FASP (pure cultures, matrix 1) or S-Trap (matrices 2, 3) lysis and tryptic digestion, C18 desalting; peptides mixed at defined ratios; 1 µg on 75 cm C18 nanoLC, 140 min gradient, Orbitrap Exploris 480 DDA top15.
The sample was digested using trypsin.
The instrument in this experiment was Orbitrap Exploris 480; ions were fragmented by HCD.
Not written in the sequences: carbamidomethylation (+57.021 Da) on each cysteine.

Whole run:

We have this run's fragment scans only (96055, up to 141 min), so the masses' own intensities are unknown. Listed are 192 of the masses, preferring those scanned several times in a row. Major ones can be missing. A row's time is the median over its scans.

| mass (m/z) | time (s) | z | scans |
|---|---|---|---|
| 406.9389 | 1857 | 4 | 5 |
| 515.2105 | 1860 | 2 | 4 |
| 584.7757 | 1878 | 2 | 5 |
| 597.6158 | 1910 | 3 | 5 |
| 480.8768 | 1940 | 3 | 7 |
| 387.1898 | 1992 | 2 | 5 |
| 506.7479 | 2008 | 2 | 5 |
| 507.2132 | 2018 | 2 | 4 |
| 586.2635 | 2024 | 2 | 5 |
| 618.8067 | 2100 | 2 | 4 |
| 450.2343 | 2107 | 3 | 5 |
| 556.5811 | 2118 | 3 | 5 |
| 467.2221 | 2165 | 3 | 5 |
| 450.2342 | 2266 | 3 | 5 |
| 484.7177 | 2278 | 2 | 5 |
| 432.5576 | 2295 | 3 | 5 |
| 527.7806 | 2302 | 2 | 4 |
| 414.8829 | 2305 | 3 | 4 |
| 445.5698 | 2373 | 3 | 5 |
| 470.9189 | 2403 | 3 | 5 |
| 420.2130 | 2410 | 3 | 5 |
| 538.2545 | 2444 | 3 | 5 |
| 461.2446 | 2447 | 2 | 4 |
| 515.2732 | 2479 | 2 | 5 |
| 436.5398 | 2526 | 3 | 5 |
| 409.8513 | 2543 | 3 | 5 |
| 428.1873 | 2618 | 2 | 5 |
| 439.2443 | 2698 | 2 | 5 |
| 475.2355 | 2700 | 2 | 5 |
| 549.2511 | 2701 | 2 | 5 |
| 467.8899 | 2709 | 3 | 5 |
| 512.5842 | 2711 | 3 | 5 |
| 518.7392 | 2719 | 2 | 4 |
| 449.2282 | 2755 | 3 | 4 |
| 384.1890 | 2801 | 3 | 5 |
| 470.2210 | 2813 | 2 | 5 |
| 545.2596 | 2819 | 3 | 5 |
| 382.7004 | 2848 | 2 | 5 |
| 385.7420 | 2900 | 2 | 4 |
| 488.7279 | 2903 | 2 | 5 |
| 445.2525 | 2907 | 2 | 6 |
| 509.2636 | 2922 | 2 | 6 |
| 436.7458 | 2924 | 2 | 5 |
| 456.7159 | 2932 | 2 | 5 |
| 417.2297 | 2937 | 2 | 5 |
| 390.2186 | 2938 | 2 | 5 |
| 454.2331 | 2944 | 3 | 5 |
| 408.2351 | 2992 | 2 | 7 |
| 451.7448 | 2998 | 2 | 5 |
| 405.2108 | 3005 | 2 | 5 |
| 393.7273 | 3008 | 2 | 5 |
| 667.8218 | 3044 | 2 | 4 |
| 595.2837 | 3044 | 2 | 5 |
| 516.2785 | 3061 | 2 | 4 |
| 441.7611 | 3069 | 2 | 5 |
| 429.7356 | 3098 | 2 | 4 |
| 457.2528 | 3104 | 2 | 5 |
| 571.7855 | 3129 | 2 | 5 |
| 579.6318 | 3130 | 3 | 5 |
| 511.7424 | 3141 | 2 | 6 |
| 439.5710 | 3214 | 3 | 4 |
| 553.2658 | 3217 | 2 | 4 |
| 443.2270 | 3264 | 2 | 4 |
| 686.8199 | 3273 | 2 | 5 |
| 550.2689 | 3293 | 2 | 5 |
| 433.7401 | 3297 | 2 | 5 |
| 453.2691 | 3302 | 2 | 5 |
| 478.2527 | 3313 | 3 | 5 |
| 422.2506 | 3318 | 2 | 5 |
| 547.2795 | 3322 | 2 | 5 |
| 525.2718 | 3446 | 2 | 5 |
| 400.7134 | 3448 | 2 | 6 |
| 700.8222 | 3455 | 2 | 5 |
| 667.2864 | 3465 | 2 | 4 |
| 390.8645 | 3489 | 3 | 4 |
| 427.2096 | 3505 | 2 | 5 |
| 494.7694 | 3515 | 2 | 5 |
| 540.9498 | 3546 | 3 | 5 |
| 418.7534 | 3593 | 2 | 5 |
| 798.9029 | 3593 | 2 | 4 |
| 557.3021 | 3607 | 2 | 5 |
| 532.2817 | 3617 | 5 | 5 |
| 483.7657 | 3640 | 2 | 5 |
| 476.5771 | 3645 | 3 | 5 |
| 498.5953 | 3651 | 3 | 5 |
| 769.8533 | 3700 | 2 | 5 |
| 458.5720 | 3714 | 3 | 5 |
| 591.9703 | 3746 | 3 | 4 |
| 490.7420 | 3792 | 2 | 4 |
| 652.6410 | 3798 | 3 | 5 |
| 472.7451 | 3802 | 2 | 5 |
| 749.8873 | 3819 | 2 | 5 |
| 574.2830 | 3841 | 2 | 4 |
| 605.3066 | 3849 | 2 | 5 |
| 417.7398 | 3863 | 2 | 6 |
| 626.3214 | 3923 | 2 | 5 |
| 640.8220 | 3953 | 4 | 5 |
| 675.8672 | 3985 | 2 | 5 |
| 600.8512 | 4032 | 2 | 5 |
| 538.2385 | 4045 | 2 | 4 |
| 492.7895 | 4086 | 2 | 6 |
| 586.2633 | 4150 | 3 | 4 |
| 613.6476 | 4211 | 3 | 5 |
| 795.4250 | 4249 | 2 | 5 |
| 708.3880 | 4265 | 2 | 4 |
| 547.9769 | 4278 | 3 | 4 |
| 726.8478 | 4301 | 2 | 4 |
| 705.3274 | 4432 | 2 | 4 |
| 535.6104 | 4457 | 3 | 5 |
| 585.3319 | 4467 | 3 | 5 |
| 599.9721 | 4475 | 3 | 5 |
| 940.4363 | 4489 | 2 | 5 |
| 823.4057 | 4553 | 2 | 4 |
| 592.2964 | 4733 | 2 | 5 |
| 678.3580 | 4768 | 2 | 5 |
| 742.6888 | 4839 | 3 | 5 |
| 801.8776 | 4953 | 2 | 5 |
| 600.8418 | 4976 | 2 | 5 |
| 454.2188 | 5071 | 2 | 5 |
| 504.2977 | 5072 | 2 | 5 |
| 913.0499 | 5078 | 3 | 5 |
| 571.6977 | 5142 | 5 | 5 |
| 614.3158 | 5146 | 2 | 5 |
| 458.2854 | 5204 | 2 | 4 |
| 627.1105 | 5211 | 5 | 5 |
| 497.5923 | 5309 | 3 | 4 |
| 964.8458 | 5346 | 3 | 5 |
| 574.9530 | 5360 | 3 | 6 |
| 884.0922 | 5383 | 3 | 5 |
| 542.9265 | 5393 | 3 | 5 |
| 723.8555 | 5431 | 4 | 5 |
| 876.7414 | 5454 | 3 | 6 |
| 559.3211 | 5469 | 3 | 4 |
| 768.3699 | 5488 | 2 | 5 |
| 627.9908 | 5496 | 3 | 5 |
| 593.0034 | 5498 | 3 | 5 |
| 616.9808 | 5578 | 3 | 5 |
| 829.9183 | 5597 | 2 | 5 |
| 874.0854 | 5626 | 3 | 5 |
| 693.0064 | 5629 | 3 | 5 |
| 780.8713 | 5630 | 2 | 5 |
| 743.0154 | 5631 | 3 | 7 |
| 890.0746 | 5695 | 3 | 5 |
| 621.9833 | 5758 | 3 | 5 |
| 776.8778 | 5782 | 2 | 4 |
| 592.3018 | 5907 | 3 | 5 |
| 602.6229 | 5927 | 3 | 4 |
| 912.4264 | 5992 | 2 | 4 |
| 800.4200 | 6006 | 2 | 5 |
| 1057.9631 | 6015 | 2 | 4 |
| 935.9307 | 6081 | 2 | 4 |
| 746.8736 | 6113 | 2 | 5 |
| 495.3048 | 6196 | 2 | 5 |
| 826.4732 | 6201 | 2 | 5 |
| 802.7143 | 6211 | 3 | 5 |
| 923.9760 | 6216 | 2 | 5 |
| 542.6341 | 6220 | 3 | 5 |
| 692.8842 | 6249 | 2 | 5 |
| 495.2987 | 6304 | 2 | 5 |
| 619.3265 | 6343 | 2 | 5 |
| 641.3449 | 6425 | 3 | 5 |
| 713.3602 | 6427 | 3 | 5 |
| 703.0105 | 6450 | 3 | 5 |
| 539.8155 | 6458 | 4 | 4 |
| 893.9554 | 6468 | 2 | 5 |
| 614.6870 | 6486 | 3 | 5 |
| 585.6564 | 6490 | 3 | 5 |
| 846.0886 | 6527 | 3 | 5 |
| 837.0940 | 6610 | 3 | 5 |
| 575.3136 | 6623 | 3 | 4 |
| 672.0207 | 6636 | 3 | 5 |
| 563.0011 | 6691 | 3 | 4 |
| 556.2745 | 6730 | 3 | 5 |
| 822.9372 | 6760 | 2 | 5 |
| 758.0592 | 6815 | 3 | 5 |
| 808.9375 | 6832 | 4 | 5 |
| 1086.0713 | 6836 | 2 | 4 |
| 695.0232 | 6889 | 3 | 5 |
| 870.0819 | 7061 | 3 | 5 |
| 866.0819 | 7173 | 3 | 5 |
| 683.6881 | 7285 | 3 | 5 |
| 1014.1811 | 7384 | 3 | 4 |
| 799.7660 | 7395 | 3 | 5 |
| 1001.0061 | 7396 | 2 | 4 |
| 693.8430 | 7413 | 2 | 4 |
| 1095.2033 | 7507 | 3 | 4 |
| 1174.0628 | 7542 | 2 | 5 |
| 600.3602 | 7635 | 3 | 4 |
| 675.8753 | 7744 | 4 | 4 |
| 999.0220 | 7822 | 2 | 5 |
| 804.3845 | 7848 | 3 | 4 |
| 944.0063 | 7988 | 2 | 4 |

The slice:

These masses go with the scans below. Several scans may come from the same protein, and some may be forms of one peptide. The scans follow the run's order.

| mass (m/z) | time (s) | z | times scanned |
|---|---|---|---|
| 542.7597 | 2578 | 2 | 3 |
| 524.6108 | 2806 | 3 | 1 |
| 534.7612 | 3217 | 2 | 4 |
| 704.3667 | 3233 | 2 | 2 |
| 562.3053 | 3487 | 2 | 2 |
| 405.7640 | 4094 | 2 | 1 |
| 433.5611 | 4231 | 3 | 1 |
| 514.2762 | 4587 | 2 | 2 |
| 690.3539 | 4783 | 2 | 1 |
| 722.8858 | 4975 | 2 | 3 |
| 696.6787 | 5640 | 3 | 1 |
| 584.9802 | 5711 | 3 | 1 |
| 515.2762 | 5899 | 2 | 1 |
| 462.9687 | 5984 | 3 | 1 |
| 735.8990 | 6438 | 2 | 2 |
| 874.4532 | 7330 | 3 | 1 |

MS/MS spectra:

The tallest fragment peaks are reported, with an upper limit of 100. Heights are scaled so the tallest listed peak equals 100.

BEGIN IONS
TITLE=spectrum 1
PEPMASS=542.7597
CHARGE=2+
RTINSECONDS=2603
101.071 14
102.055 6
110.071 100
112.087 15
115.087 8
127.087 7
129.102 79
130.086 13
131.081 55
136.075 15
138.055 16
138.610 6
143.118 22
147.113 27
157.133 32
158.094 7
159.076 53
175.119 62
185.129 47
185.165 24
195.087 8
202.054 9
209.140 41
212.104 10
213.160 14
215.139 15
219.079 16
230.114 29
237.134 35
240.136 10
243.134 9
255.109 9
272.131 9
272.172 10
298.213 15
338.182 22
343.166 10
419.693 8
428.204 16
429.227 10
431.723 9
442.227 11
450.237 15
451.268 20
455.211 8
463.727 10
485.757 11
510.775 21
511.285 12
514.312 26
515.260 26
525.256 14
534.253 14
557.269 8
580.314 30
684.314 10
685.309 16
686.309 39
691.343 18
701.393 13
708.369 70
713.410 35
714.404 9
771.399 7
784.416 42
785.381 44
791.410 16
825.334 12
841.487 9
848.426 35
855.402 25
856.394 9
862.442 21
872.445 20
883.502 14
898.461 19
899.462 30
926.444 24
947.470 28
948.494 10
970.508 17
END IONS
Assigned peaks: y1 (175.119) | y2 (338.182) | y3 (451.268) | y4 (580.314) | y5 (708.369) | y6 (855.402) | y6++ (428.204) | y7 (926.444) | y7++ (463.727) | b2 (159.076) | b3 (230.114) | y1-NH3 (158.094) | y5-NH3 (691.343) | y6-CH4SO (791.410) | y6-NH3++ (419.693) | y7-CH4SO (862.442) | y7-CH4SO++ (431.723) | y7-NH3++ (455.211) | b3-H2O (212.104) | a2 (131.081) | prec-NH3++ (534.253) | imm. Q (101.071) | imm. E (102.055) | imm. R-NH3 (112.087) | imm. Y (136.075)
Sequence: SAAM[+15.9949]QEIYR
Probability correct: 0.99
Close rivals: none

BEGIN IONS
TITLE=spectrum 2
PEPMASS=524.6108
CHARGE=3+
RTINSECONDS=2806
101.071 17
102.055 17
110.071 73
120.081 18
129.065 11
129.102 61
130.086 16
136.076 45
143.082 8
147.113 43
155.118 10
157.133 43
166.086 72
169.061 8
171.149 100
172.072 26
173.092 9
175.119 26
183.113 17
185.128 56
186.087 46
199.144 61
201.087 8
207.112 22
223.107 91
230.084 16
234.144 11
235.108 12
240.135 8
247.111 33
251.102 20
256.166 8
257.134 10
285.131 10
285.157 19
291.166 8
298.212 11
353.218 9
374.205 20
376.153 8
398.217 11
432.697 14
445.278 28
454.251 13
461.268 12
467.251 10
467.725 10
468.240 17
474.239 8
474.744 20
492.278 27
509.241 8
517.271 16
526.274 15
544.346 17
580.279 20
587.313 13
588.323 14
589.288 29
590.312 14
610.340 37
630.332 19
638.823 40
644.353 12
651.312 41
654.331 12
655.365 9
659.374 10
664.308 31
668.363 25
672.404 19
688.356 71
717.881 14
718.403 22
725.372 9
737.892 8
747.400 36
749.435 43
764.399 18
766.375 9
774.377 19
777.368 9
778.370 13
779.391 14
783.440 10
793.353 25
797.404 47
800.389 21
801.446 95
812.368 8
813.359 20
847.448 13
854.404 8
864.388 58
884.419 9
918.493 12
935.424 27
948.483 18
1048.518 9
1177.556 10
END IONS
Assigned peaks: y1 (147.113) | y2 (234.144) | y3 (291.166) | y5 (461.268) | y6 (590.312) | y7 (718.403) | y8 (847.448) | y9 (918.493) | y12++ (644.353) | y13++ (717.881) | b2 (285.131) | b3 (398.217) | b4 (526.274) | b5 (654.331) | b6 (725.372) | b7 (854.404) | y1-H2O (129.102) | y1-NH3 (130.086) | b4-NH3 (509.241) | imm. Q (101.071) | imm. E (102.055) | imm. H (110.071) | imm. F (120.081)
Sequence: HFIQQAEKEGLGSK
Probability correct: 0.90
Close rivals: none
Probably co-isolated: VM[+15.9949]EQVGAGIK (2+), giving b2 (247.111) | b3 (376.153) | y5 (445.278) | y6 (544.346) | y7 (672.404) | y8 (801.446) | y9 (948.483)

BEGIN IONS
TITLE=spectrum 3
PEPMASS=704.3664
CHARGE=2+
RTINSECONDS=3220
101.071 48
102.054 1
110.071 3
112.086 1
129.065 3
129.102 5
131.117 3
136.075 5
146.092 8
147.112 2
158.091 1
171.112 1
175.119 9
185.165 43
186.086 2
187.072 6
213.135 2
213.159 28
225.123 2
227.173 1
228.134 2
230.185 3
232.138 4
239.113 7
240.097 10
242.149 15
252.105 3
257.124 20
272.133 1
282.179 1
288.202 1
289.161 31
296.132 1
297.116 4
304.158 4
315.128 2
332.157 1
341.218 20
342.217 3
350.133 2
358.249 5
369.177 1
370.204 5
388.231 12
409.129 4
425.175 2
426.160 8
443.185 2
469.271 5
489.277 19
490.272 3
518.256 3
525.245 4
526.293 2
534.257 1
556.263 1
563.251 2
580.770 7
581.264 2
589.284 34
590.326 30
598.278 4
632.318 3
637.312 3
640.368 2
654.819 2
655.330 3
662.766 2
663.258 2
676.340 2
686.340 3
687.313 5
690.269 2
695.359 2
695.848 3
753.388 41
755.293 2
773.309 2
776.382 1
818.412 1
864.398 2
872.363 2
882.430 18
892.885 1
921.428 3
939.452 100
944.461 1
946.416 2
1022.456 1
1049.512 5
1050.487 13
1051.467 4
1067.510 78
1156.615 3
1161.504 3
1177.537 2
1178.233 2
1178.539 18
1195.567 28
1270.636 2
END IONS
Assigned peaks: y1 (175.119) | y2 (232.138) | y3 (289.161) | y4 (388.231) | y5 (489.277) | y6 (590.326) | y7 (753.388) | y8 (882.430) | y9 (939.452) | y10 (1067.510) | y10++ (534.257) | y11 (1195.567) | b2 (213.159) | b3 (341.218) | b4 (469.271) | b5 (526.293) | b6 (655.330) | b7 (818.412) | y1-NH3 (158.091) | y3-NH3 (272.133) | y9-H2O (921.428) | y10-H2O (1049.512) | y10-NH3 (1050.487) | y10-H2O++ (525.245) | y11-NH3 (1178.539) | y11-H2O++ (589.284) | a2 (185.165) | prec-H2O++ (695.359) | prec-NH3++ (695.848) | int(QG) (186.086) | int(GE) (187.072) | int(LQ) (242.149) | int(QQ) (257.124) | int(QGE) (315.128) | int(GEY) (350.133) | int(QQGE) (443.185) | imm. Q (101.071) | imm. E (102.054) | imm. R-NH3 (112.086) | imm. Y (136.075)
Sequence: VLQQGEYTTVGGR
Probability correct: 0.99
Close rivals: none

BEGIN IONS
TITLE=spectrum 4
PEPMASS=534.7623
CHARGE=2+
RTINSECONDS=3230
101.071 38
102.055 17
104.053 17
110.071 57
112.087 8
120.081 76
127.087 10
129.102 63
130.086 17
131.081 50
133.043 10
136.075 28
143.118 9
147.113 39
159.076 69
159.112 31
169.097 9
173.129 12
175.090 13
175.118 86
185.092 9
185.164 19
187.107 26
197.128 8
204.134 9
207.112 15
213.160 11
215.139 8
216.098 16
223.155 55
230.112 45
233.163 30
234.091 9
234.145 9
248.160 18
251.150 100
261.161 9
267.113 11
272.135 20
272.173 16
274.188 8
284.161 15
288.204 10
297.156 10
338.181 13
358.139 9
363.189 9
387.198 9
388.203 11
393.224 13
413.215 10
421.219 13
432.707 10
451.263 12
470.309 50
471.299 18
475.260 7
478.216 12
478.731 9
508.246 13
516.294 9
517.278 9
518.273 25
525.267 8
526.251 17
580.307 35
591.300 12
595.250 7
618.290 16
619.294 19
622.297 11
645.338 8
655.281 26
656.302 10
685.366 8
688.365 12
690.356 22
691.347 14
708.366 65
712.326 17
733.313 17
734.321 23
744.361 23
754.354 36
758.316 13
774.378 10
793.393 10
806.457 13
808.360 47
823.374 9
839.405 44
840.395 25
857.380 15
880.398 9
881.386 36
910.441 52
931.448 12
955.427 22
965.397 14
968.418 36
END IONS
Relative to scan 1, the neutral mass is about 15.99 Da lighter. The peaks in common include that scan's b2, b3, y1, y2, y3, y4 and y5. Moved by the same mass: that scan's y6 to 839.405, y7 to 910.441.
Assigned peaks: y1 (175.118) | y2 (338.181) | y3 (451.263) | y4 (580.307) | y5 (708.366) | y6 (839.405) | y7 (910.441) | b2 (159.076) | b3 (230.112) | y5-H2O (690.356) | a2 (131.081) | prec-NH3++ (526.251) | imm. Q (101.071) | imm. E (102.055) | imm. M (104.053) | imm. R-NH3 (112.087) | imm. Y (136.075)
Sequence: SAAMQEIYR
Probability correct: 0.99
Close rivals: none

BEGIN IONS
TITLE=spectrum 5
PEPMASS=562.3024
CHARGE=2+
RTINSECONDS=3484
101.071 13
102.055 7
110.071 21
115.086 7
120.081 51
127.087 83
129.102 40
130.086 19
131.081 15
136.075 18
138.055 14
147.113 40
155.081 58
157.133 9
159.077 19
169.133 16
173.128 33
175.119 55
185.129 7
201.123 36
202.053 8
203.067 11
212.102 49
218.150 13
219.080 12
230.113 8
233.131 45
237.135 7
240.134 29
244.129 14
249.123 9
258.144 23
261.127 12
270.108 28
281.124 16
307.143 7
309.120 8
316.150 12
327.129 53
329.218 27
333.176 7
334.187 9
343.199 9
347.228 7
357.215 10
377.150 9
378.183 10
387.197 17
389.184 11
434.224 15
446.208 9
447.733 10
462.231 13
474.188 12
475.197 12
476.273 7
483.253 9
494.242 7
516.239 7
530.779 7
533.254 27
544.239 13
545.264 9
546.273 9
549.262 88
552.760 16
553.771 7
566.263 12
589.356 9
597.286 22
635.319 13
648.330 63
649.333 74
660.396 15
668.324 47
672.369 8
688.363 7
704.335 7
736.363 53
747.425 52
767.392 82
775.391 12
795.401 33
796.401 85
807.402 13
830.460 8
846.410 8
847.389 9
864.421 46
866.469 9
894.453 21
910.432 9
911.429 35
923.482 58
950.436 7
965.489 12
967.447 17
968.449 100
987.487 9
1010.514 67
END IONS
Assigned peaks: y1 (147.113) | y2 (218.150) | y3 (333.176) | y4 (434.224) | y5 (597.286) | y6 (668.324) | y7 (767.392) | y8 (866.469) | y9 (923.482) | y10 (1010.514) | b2 (201.123) | b3 (258.144) | b4 (357.215) | y1-H2O (129.102) | y1-NH3 (130.086) | y3-NH3 (316.150) | b3-H2O (240.134) | b7-H2O (672.369) | a2 (173.128) | a4 (329.218) | int(SGV) (244.129) | int(SGVV) (343.199) | imm. Y (136.075)
Sequence: ISGVVAYTDAK
Probability correct: 0.99
Close rivals: none
Probably co-isolated: ASAM[+15.9949]SAIESIK (2+), giving b2 (159.077) | b3 (230.113) | y3 (347.228) | b4 (377.150) | y4 (476.273) | y5 (589.356) | y6 (660.396) | y7 (747.425) | y8 (894.453) | y9 (965.489)

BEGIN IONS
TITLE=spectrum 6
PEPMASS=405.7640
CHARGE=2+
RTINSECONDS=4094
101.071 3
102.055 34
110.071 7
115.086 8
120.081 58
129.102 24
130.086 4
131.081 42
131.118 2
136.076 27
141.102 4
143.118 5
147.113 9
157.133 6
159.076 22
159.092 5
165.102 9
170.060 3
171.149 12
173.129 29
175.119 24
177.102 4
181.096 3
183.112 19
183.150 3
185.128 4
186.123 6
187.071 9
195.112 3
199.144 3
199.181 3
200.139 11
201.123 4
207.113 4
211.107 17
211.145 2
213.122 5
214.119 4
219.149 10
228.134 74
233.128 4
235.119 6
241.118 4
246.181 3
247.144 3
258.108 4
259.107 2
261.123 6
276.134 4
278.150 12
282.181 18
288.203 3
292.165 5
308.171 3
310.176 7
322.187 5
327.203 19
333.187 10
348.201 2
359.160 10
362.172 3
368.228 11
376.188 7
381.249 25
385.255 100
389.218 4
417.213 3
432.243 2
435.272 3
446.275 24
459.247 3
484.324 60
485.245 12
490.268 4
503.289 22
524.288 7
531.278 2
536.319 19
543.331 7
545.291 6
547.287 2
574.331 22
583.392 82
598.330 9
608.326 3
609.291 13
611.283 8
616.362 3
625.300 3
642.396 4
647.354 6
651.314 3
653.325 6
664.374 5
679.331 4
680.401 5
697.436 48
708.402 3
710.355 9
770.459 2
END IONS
Assigned peaks: y1 (175.119) | y2 (288.203) | y3 (385.255) | y4 (484.324) | y5 (583.392) | y6 (697.436) | b2 (228.134) | b3 (327.203) | y3-NH3 (368.228) | b2-NH3 (211.107) | b3-NH3 (310.176) | a2 (200.139)
Sequence: LNVVPLR
Probability correct: 0.99
Close rivals: none
Probably co-isolated: KAVFPVAGLGTR (3+), giving y3 (333.187) | b4 (446.275) | b5 (543.331) | y6 (574.331) | b6 (642.396) | b8 (770.459)

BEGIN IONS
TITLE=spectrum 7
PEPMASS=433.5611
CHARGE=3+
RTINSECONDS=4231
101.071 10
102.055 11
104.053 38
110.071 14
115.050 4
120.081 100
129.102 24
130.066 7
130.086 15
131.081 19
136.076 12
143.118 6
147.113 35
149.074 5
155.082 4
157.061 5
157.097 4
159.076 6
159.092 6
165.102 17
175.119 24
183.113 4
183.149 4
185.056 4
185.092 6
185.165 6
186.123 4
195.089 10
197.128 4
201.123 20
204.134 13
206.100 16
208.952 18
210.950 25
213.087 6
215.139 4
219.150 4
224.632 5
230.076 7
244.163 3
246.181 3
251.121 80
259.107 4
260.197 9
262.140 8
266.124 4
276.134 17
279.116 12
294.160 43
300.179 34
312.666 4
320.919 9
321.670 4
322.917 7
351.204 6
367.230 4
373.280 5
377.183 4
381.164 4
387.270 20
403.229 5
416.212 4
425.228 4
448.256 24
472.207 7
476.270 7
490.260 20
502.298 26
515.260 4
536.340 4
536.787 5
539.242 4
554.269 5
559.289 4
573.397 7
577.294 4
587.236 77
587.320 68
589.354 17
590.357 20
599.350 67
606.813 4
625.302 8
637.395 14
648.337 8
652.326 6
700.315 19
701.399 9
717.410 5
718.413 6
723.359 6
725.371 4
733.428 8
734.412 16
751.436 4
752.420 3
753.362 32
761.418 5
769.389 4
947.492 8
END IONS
Assigned peaks: y1 (175.119) | y3 (387.270) | y4 (502.298) | y5 (599.350) | y5++ (300.179) | b5 (587.236) | b10-NH3++ (554.269) | imm. E (102.055)
Sequence: DRAEDIPDLVR
Probability correct: 0.99
Close rivals: none
Probably co-isolated: SAGHWLAEPFGK (3+), giving y1 (147.113) | b2 (159.076) | y2 (204.134) | y3 (351.204) | y4 (448.256) | y5 (577.294) | y6 (648.337) | b7 (723.359) | y7 (761.418) | y8 (947.492)

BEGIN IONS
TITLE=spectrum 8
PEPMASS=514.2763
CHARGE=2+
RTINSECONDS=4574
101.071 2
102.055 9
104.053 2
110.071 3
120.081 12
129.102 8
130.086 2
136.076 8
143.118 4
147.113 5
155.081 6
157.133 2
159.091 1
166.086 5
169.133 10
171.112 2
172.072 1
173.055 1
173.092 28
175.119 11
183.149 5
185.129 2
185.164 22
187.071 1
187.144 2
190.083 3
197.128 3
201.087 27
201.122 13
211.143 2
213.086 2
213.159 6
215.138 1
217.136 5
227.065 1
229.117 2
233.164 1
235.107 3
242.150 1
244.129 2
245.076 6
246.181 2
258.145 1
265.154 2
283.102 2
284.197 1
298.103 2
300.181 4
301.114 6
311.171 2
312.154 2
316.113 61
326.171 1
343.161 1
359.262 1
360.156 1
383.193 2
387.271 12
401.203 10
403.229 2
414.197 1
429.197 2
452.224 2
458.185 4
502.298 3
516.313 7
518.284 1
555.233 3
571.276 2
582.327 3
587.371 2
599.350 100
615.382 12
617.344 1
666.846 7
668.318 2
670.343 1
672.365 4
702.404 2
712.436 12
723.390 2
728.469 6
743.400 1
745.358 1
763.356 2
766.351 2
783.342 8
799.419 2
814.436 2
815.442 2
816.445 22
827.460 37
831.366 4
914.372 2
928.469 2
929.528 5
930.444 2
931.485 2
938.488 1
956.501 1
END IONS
Compared with scan 7, this peptide measures about 271.12 Da lighter. Recurring here: scan 7's y1, y3, y4, y5 and y5++. Shifted by that mass: that scan's b5 to 316.113 (b3 here).
Assigned peaks: y1 (175.119) | y3 (387.271) | y4 (502.298) | y5 (599.350) | y5++ (300.181) | y6 (712.436) | y7 (827.460) | y8 (956.501) | b2 (201.087) | b3 (316.113) | b4 (429.197) | y5-NH3 (582.327) | y8-H2O (938.488) | b3-H2O (298.103) | a2 (173.092) | a4 (401.203) | int(IP-CO) (183.149) | int(DI-CO) (201.122) | int(IP) (211.143) | int(PD) (213.086) | int(ED-H2O) (227.065) | int(DI) (229.117) | int(ED) (245.076) | int(DIP) (326.171) | imm. E (102.055)
Sequence: AEDIPDLVR
Probability correct: 0.99
Close rivals: none
Probably co-isolated: VINDLDIVK (2+), giving y1 (147.113) | b2 (213.159) | y2 (246.181) | y3 (359.262) | y5 (587.371) | b6 (670.343) | y6 (702.404) | y7 (816.445) | y8 (929.528)

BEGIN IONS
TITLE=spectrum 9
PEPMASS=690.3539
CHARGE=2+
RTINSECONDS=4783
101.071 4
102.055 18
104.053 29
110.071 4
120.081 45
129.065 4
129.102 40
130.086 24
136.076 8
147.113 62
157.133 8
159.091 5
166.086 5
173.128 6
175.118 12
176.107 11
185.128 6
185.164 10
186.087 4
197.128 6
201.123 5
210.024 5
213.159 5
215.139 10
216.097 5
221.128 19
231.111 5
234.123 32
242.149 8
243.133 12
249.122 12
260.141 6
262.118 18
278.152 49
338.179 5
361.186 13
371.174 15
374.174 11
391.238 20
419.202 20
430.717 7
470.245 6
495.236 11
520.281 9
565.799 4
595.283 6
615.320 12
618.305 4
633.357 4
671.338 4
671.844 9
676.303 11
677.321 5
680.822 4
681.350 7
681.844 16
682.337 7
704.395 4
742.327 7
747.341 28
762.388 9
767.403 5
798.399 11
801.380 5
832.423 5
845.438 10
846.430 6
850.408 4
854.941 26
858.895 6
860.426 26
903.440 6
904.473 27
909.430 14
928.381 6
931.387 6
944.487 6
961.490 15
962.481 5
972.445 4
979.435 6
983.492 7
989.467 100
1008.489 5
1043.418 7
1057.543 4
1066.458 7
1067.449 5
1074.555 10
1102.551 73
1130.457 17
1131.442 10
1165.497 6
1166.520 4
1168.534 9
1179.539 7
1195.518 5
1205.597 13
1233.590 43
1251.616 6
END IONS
Assigned peaks: y1 (147.113) | y2 (278.152) | y3 (391.238) | y4 (520.281) | y5 (633.357) | y6 (704.395) | b3 (419.202) | b5 (676.303) | b6 (747.341) | b6++ (374.174) | b7 (860.426) | b7++ (430.717) | b8 (989.467) | b8++ (495.236) | b9 (1102.551) | b10 (1233.590) | y1-H2O (129.102) | y1-NH3 (130.086) | y2-H2O (260.141) | b8-NH3 (972.445) | a9 (1074.555) | a10 (1205.597) | prec-H2O++ (681.350) | prec-NH3++ (681.844) | int(AL-CO) (157.133) | int(AL) (185.128) | int(LE-CO) (215.139) | int(LE) (243.133) | imm. Q (101.071) | imm. E (102.055) | imm. M (104.053) | imm. F (120.081)
Sequence: RFDQEALELMK
Probability correct: 0.99
Close rivals: none

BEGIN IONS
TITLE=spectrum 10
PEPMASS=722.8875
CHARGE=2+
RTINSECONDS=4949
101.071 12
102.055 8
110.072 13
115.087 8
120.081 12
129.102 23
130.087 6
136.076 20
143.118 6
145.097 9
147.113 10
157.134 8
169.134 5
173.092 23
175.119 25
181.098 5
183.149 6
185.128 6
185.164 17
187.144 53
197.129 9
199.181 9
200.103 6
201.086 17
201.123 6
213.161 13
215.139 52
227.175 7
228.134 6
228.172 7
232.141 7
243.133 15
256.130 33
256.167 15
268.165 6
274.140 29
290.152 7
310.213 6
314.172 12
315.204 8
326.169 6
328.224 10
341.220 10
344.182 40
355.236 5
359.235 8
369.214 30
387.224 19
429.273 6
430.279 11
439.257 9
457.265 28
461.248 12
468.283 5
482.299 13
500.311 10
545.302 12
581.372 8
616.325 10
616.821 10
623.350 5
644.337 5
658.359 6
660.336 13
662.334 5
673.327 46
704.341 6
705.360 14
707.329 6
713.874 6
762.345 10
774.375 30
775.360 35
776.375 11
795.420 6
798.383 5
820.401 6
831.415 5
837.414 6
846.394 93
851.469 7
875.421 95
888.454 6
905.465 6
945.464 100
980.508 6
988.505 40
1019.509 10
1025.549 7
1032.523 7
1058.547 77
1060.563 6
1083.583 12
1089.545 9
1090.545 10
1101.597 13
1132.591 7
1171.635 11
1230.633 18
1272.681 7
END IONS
Assigned peaks: y1 (175.119) | y3 (359.235) | y4 (430.279) | y5 (545.302) | y6 (660.336) | y7 (775.360) | y8 (846.394) | y9 (945.464) | y10 (1058.547) | y11 (1171.635) | y12 (1272.681) | b2 (173.092) | b3 (274.140) | b4 (387.224) | b5 (500.311) | b3-H2O (256.130) | b4-H2O (369.214) | b5-H2O (482.299) | b6-H2O (581.372) | a2 (145.097) | prec-H2O++ (713.874) | int(AAI) (256.167) | int(TIL-H2O) (310.213) | int(TIL) (328.224)
Sequence: TATILVADDDAAIR
Probability correct: 0.99
Close rivals: none

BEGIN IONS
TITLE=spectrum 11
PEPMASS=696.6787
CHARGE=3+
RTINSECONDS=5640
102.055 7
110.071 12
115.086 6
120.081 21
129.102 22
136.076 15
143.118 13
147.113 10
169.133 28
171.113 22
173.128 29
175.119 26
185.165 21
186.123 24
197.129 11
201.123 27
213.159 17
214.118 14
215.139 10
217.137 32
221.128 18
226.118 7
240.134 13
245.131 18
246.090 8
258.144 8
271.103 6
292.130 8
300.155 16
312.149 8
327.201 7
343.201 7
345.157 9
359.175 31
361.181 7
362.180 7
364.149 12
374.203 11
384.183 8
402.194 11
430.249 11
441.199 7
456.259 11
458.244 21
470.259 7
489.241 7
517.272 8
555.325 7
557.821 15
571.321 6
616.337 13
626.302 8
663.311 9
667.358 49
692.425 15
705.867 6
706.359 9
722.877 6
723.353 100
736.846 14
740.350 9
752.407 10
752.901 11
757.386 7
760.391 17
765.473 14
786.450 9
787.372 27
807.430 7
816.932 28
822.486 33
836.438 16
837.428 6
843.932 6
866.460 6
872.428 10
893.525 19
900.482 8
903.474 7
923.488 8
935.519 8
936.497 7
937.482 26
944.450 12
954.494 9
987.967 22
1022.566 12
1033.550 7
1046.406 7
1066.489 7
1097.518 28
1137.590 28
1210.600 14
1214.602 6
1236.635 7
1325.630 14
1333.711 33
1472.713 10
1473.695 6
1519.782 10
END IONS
Assigned peaks: y1 (175.119) | y3 (361.181) | y4 (489.241) | y5 (626.302) | y6 (723.353) | y6++ (362.180) | y7 (836.438) | y8 (937.482) | y9 (1097.518) | y10 (1210.600) | y11 (1325.630) | y11++ (663.311) | y12 (1472.713) | y12++ (736.846) | y13++ (787.372) | y14++ (843.932) | y15++ (872.428) | y17++ (944.450) | y18++ (987.967) | b2 (201.123) | b3 (258.144) | b5 (402.194) | b7 (616.337) | b3-H2O (240.134) | b5-H2O (384.183) | a2 (173.128) | a5 (374.203) | int(TFD) (364.149) | imm. H (110.071) | imm. F (120.081)
Sequence: ISGSGLTFDLCTLPHQADR
Probability correct: 0.99
Close rivals: none
Probably co-isolated: IMNVIGEPVDEAGPLVTAHK (3+), giving y1 (147.113) | b2 (245.131) | b3 (359.175) | y4 (456.259) | b4 (458.244) | y5 (555.325) | b7 (757.386) | y8 (822.486) | y9 (893.525) | y10 (1022.566) | y11 (1137.590) | y13 (1333.711) | y15 (1519.782)

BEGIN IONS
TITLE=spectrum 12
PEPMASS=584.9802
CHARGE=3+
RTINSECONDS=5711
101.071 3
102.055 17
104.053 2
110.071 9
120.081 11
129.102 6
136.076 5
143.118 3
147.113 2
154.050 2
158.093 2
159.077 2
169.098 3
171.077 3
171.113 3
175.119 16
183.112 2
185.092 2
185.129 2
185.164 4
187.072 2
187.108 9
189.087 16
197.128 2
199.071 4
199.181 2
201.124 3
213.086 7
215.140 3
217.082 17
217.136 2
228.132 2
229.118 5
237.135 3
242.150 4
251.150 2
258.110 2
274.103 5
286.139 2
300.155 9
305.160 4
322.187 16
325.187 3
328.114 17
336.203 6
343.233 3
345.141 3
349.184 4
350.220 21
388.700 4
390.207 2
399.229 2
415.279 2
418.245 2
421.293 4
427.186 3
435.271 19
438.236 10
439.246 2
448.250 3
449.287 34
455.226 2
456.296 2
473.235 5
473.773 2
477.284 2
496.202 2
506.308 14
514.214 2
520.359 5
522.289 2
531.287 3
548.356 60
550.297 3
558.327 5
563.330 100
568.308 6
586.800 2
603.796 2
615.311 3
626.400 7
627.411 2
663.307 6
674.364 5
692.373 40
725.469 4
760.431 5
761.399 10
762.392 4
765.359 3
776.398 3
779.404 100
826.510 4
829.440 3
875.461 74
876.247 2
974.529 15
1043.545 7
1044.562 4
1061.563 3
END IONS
Assigned peaks: y1 (175.119) | y2 (322.187) | y3 (435.271) | y4 (506.308) | y5 (563.330) | y6 (692.373) | y7 (779.404) | y7++ (390.207) | b3 (350.220) | b4 (449.287) | b5 (548.356) | b7 (760.431) | b8 (875.461) | b8++ (438.236) | b9 (974.529) | b10 (1061.563) | b10++ (531.287) | y1-NH3 (158.093) | y2-NH3 (305.160) | y3-NH3 (418.245) | y6-H2O (674.364) | y7-H2O (761.399) | b10-H2O (1043.545) | b11-H2O++ (586.800) | b12-H2O++ (615.311) | a2 (185.164) | a4 (421.293) | a5 (520.359) | int(EG-CO) (159.077) | int(VS-H2O) (169.098) | int(PD-CO) (185.092) | int(AL) (185.129) | int(EG) (187.072) | int(VS) (187.108) | int(SE-CO) (189.087) | int(VP) (197.128) | int(SE-H2O) (199.071) | int(PD) (213.086) | int(SE) (217.082) | int(HV) (237.135) | int(GAL) (242.150) | int(LH) (251.150) | int(EGA) (258.110) | int(SEG) (274.103) | int(PDD) (328.114) | int(HVV) (336.203) | int(SEGA) (345.141) | int(VPDD) (427.186) | int(PDDVS) (514.214) | imm. E (102.055) | imm. H (110.071) | imm. F (120.081)
Sequence: VLHVVPDDVSEGALFR
Probability correct: 0.99
Close rivals: none

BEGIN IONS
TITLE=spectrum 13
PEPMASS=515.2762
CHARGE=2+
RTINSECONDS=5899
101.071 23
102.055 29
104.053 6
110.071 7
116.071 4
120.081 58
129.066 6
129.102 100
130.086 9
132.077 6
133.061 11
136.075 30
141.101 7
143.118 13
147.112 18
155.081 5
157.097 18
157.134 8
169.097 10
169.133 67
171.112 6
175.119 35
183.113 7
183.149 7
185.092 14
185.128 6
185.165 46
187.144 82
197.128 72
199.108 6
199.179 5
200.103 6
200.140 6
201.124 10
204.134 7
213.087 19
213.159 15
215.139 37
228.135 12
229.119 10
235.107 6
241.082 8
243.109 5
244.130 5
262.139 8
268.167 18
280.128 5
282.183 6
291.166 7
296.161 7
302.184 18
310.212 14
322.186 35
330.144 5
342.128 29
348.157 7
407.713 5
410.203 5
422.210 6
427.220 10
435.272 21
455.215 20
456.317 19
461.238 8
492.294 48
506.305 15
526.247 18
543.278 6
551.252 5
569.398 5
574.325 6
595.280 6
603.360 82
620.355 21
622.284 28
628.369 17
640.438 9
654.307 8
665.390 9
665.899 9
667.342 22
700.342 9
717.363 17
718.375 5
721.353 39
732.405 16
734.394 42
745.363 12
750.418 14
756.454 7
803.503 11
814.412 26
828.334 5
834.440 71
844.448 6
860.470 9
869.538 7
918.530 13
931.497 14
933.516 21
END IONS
Assigned peaks: y1 (175.119) | y2 (322.186) | y3 (435.272) | y4 (492.294) | y5 (620.355) | y6 (734.394) | b3 (296.161) | b4 (410.203) | b6 (595.280) | y6-NH3 (717.363) | a2 (155.081) | a3 (268.167) | imm. Q (101.071) | imm. F (120.081)
Sequence: [-17.0265]-QAINQGLFR
Probability correct: 0.99
Close rivals: none

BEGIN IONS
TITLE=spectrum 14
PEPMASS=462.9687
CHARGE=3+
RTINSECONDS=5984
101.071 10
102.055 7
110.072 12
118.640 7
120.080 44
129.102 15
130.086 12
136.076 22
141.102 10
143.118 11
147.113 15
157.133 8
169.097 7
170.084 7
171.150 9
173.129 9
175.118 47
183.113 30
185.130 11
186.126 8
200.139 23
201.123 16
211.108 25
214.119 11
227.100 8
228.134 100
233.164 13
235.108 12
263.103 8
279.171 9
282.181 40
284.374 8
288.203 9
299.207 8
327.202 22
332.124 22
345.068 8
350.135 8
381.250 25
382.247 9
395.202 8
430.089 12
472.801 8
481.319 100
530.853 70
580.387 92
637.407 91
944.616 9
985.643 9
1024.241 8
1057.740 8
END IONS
Compared with scan 6, this peptide measures about 576.37 Da heavier. The peaks in common include scan 6's b2, b3, y1 and y2.
Assigned peaks: y1 (175.118) | y2 (288.203) | y8++ (481.319) | y9++ (530.853) | y10++ (580.387) | y11++ (637.407) | b2 (228.134) | b3 (327.202) | y8-NH3++ (472.801) | b2-NH3 (211.108) | a2 (200.139) | a3 (299.207) | int(NV-CO) (186.126) | int(NV) (214.119)
Sequence: LNVVPLRLPPLR
Probability correct: 0.95
Close rivals: none

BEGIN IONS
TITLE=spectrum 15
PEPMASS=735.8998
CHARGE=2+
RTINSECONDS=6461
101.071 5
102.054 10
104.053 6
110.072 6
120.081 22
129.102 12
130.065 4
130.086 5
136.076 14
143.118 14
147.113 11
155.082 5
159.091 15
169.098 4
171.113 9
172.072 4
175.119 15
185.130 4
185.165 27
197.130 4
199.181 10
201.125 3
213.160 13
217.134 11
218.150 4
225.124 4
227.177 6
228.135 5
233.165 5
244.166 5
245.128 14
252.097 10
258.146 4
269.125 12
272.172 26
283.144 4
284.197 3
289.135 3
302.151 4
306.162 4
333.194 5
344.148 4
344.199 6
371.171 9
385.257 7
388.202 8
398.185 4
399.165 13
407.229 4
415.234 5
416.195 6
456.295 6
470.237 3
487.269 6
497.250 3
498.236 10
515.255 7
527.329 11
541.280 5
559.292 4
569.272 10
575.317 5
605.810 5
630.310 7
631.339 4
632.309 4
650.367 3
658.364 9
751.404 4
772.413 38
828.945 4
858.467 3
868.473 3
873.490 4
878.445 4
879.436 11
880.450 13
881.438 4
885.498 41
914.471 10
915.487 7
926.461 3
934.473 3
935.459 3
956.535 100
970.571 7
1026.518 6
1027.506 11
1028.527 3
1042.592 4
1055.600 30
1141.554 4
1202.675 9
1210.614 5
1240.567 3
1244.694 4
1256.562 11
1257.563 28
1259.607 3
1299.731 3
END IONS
Assigned peaks: y1 (175.119) | y2 (272.172) | y3 (385.257) | y4 (456.295) | y5 (527.329) | y6 (658.364) | y7 (772.413) | y8 (885.498) | y9 (956.535) | y10 (1055.600) | y11 (1202.675) | y12 (1299.731) | y12++ (650.367) | b2 (172.072) | b3 (269.125) | b4 (416.195) | b5 (515.255) | y8-NH3 (868.473) | b3-NH3 (252.097) | b4-H2O (398.185) | b4-NH3 (399.165) | b5-H2O (497.250) | b5-NH3 (498.236) | b6-NH3 (569.272) | b9-H2O (926.461) | a5 (487.269) | int(VA-CO) (143.118) | int(GP) (155.082) | int(VA) (171.113) | int(AI) (185.130) | int(PF-CO) (217.134) | int(IN) (228.135) | int(PF) (245.128) | int(VAI) (284.197) | int(GPF) (302.151) | int(PFV) (344.199) | int(PFVA) (415.234) | imm. M (104.053) | imm. F (120.081)
Sequence: NGPFVAINMAAIPR
Probability correct: 0.99
Close rivals: none

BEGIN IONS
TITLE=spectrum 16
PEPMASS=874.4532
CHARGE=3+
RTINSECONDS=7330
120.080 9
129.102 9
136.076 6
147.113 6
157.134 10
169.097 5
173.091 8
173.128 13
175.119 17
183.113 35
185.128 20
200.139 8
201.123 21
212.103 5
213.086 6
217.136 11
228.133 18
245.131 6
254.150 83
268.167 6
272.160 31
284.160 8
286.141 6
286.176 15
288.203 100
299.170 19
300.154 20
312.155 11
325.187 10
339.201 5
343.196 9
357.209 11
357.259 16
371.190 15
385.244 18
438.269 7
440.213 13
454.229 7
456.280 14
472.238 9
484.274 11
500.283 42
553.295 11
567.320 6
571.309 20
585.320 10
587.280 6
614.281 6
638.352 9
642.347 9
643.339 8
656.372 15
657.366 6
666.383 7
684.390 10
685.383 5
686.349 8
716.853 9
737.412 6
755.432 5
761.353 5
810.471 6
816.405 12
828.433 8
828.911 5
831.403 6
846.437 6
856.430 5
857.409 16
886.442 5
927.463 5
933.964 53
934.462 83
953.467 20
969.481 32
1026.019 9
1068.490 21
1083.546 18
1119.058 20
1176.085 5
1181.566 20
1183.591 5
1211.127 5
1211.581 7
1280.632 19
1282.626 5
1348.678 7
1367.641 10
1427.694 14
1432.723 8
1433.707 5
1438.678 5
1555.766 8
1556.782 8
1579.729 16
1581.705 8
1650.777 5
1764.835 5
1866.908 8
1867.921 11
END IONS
Assigned peaks: y1 (175.119) | y2 (288.203) | y4 (500.283) | y6 (656.372) | y7 (816.405) | y8 (953.467) | y9 (1068.490) | y10 (1181.566) | y11 (1280.632) | y12 (1427.694) | y13 (1555.766) | y16 (1866.908) | y16++ (933.964) | y17++ (969.481) | y18++ (1026.019) | y19++ (1083.546) | y20++ (1119.058) | y22++ (1211.127) | b2 (201.123) | b3 (272.160) | b4 (385.244) | b5 (456.280) | b6 (571.309) | b7 (684.390) | b8 (755.432) | y6-H2O (638.352) | b2-H2O (183.113) | b3-H2O (254.150) | b5-H2O (438.269) | b6-H2O (553.295) | b7-H2O (666.383) | b8-H2O (737.412) | a2 (173.128) | int(AL-CO) (157.134) | int(AP) (169.097) | int(TA) (173.091) | int(AL) (185.128) | int(VQ-CO) (200.139) | int(PD) (213.086) | int(VQ) (228.133) | int(TAL-H2O) (268.167) | int(TAL) (286.176) | int(LAD) (300.154) | int(PDV) (312.155) | int(ALAD) (371.190) | int(PDVQ) (440.213) | int(PDVQF) (587.280) | int(PDVQFV) (686.349) | imm. F (120.080) | y16++ isotope (934.462) | y13 isotope (1556.782) | y16 isotope (1867.921)
Sequence: VTALADLAPDVQFVLDHCGVPDIR
Probability correct: 0.99
Close rivals: none

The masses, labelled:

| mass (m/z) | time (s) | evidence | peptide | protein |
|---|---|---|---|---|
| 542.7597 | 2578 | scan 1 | SAAM[+15.9949]QEIYR | glnG |
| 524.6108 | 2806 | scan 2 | HFIQQAEKEGLGSK | glnG |
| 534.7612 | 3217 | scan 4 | SAAMQEIYR | glnG |
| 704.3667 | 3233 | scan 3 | VLQQGEYTTVGGR | glnG |
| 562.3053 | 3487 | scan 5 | ISGVVAYTDAK | Amidohydrolase-related domain-containing protein (Q1M5D5) |
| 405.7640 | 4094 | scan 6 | LNVVPLR | glnG |
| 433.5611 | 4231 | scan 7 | DRAEDIPDLVR | glnG |
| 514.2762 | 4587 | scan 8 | AEDIPDLVR | glnG |
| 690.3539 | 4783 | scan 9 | RFDQEALELMK | glnG |
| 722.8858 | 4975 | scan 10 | TATILVADDDAAIR | glnG |
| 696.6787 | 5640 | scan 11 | ISGSGLTFDLCTLPHQADR | Amidohydrolase-related domain-containing protein (Q1M5D5) |
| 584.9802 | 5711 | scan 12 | VLHVVPDDVSEGALFR | Amidohydrolase-related domain-containing protein (Q1M5D5) |
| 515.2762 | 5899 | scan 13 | [-17.0265]-QAINQGLFR | glnG |
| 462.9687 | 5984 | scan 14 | LNVVPLRLPPLR | glnG |
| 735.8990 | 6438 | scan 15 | NGPFVAINMAAIPR | glnG |
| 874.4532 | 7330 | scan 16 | VTALADLAPDVQFVLDHCGVPDIR | Amidohydrolase-related domain-containing protein (Q1M5D5) |

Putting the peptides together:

- Scans 1, 2, 3, 4, 6, 7, 8, 9, 10, 13, 14 and 15: 11 peptides of DNA-binding transcriptional regulator NtrC (glnG, Q1MH18, Rhizobium johnstonii). These scans cover residues 2-15, 142-150, 187-200, 253-265, 284-292 and 299-346 of its 483 residues.
- Scans 5, 11, 12 and 16: 4 peptides of Amidohydrolase-related domain-containing protein (pRL110601, Q1M5D5, Rhizobium johnstonii). These scans cover residues 110-125, 131-173 and 197-207 of its 278 residues.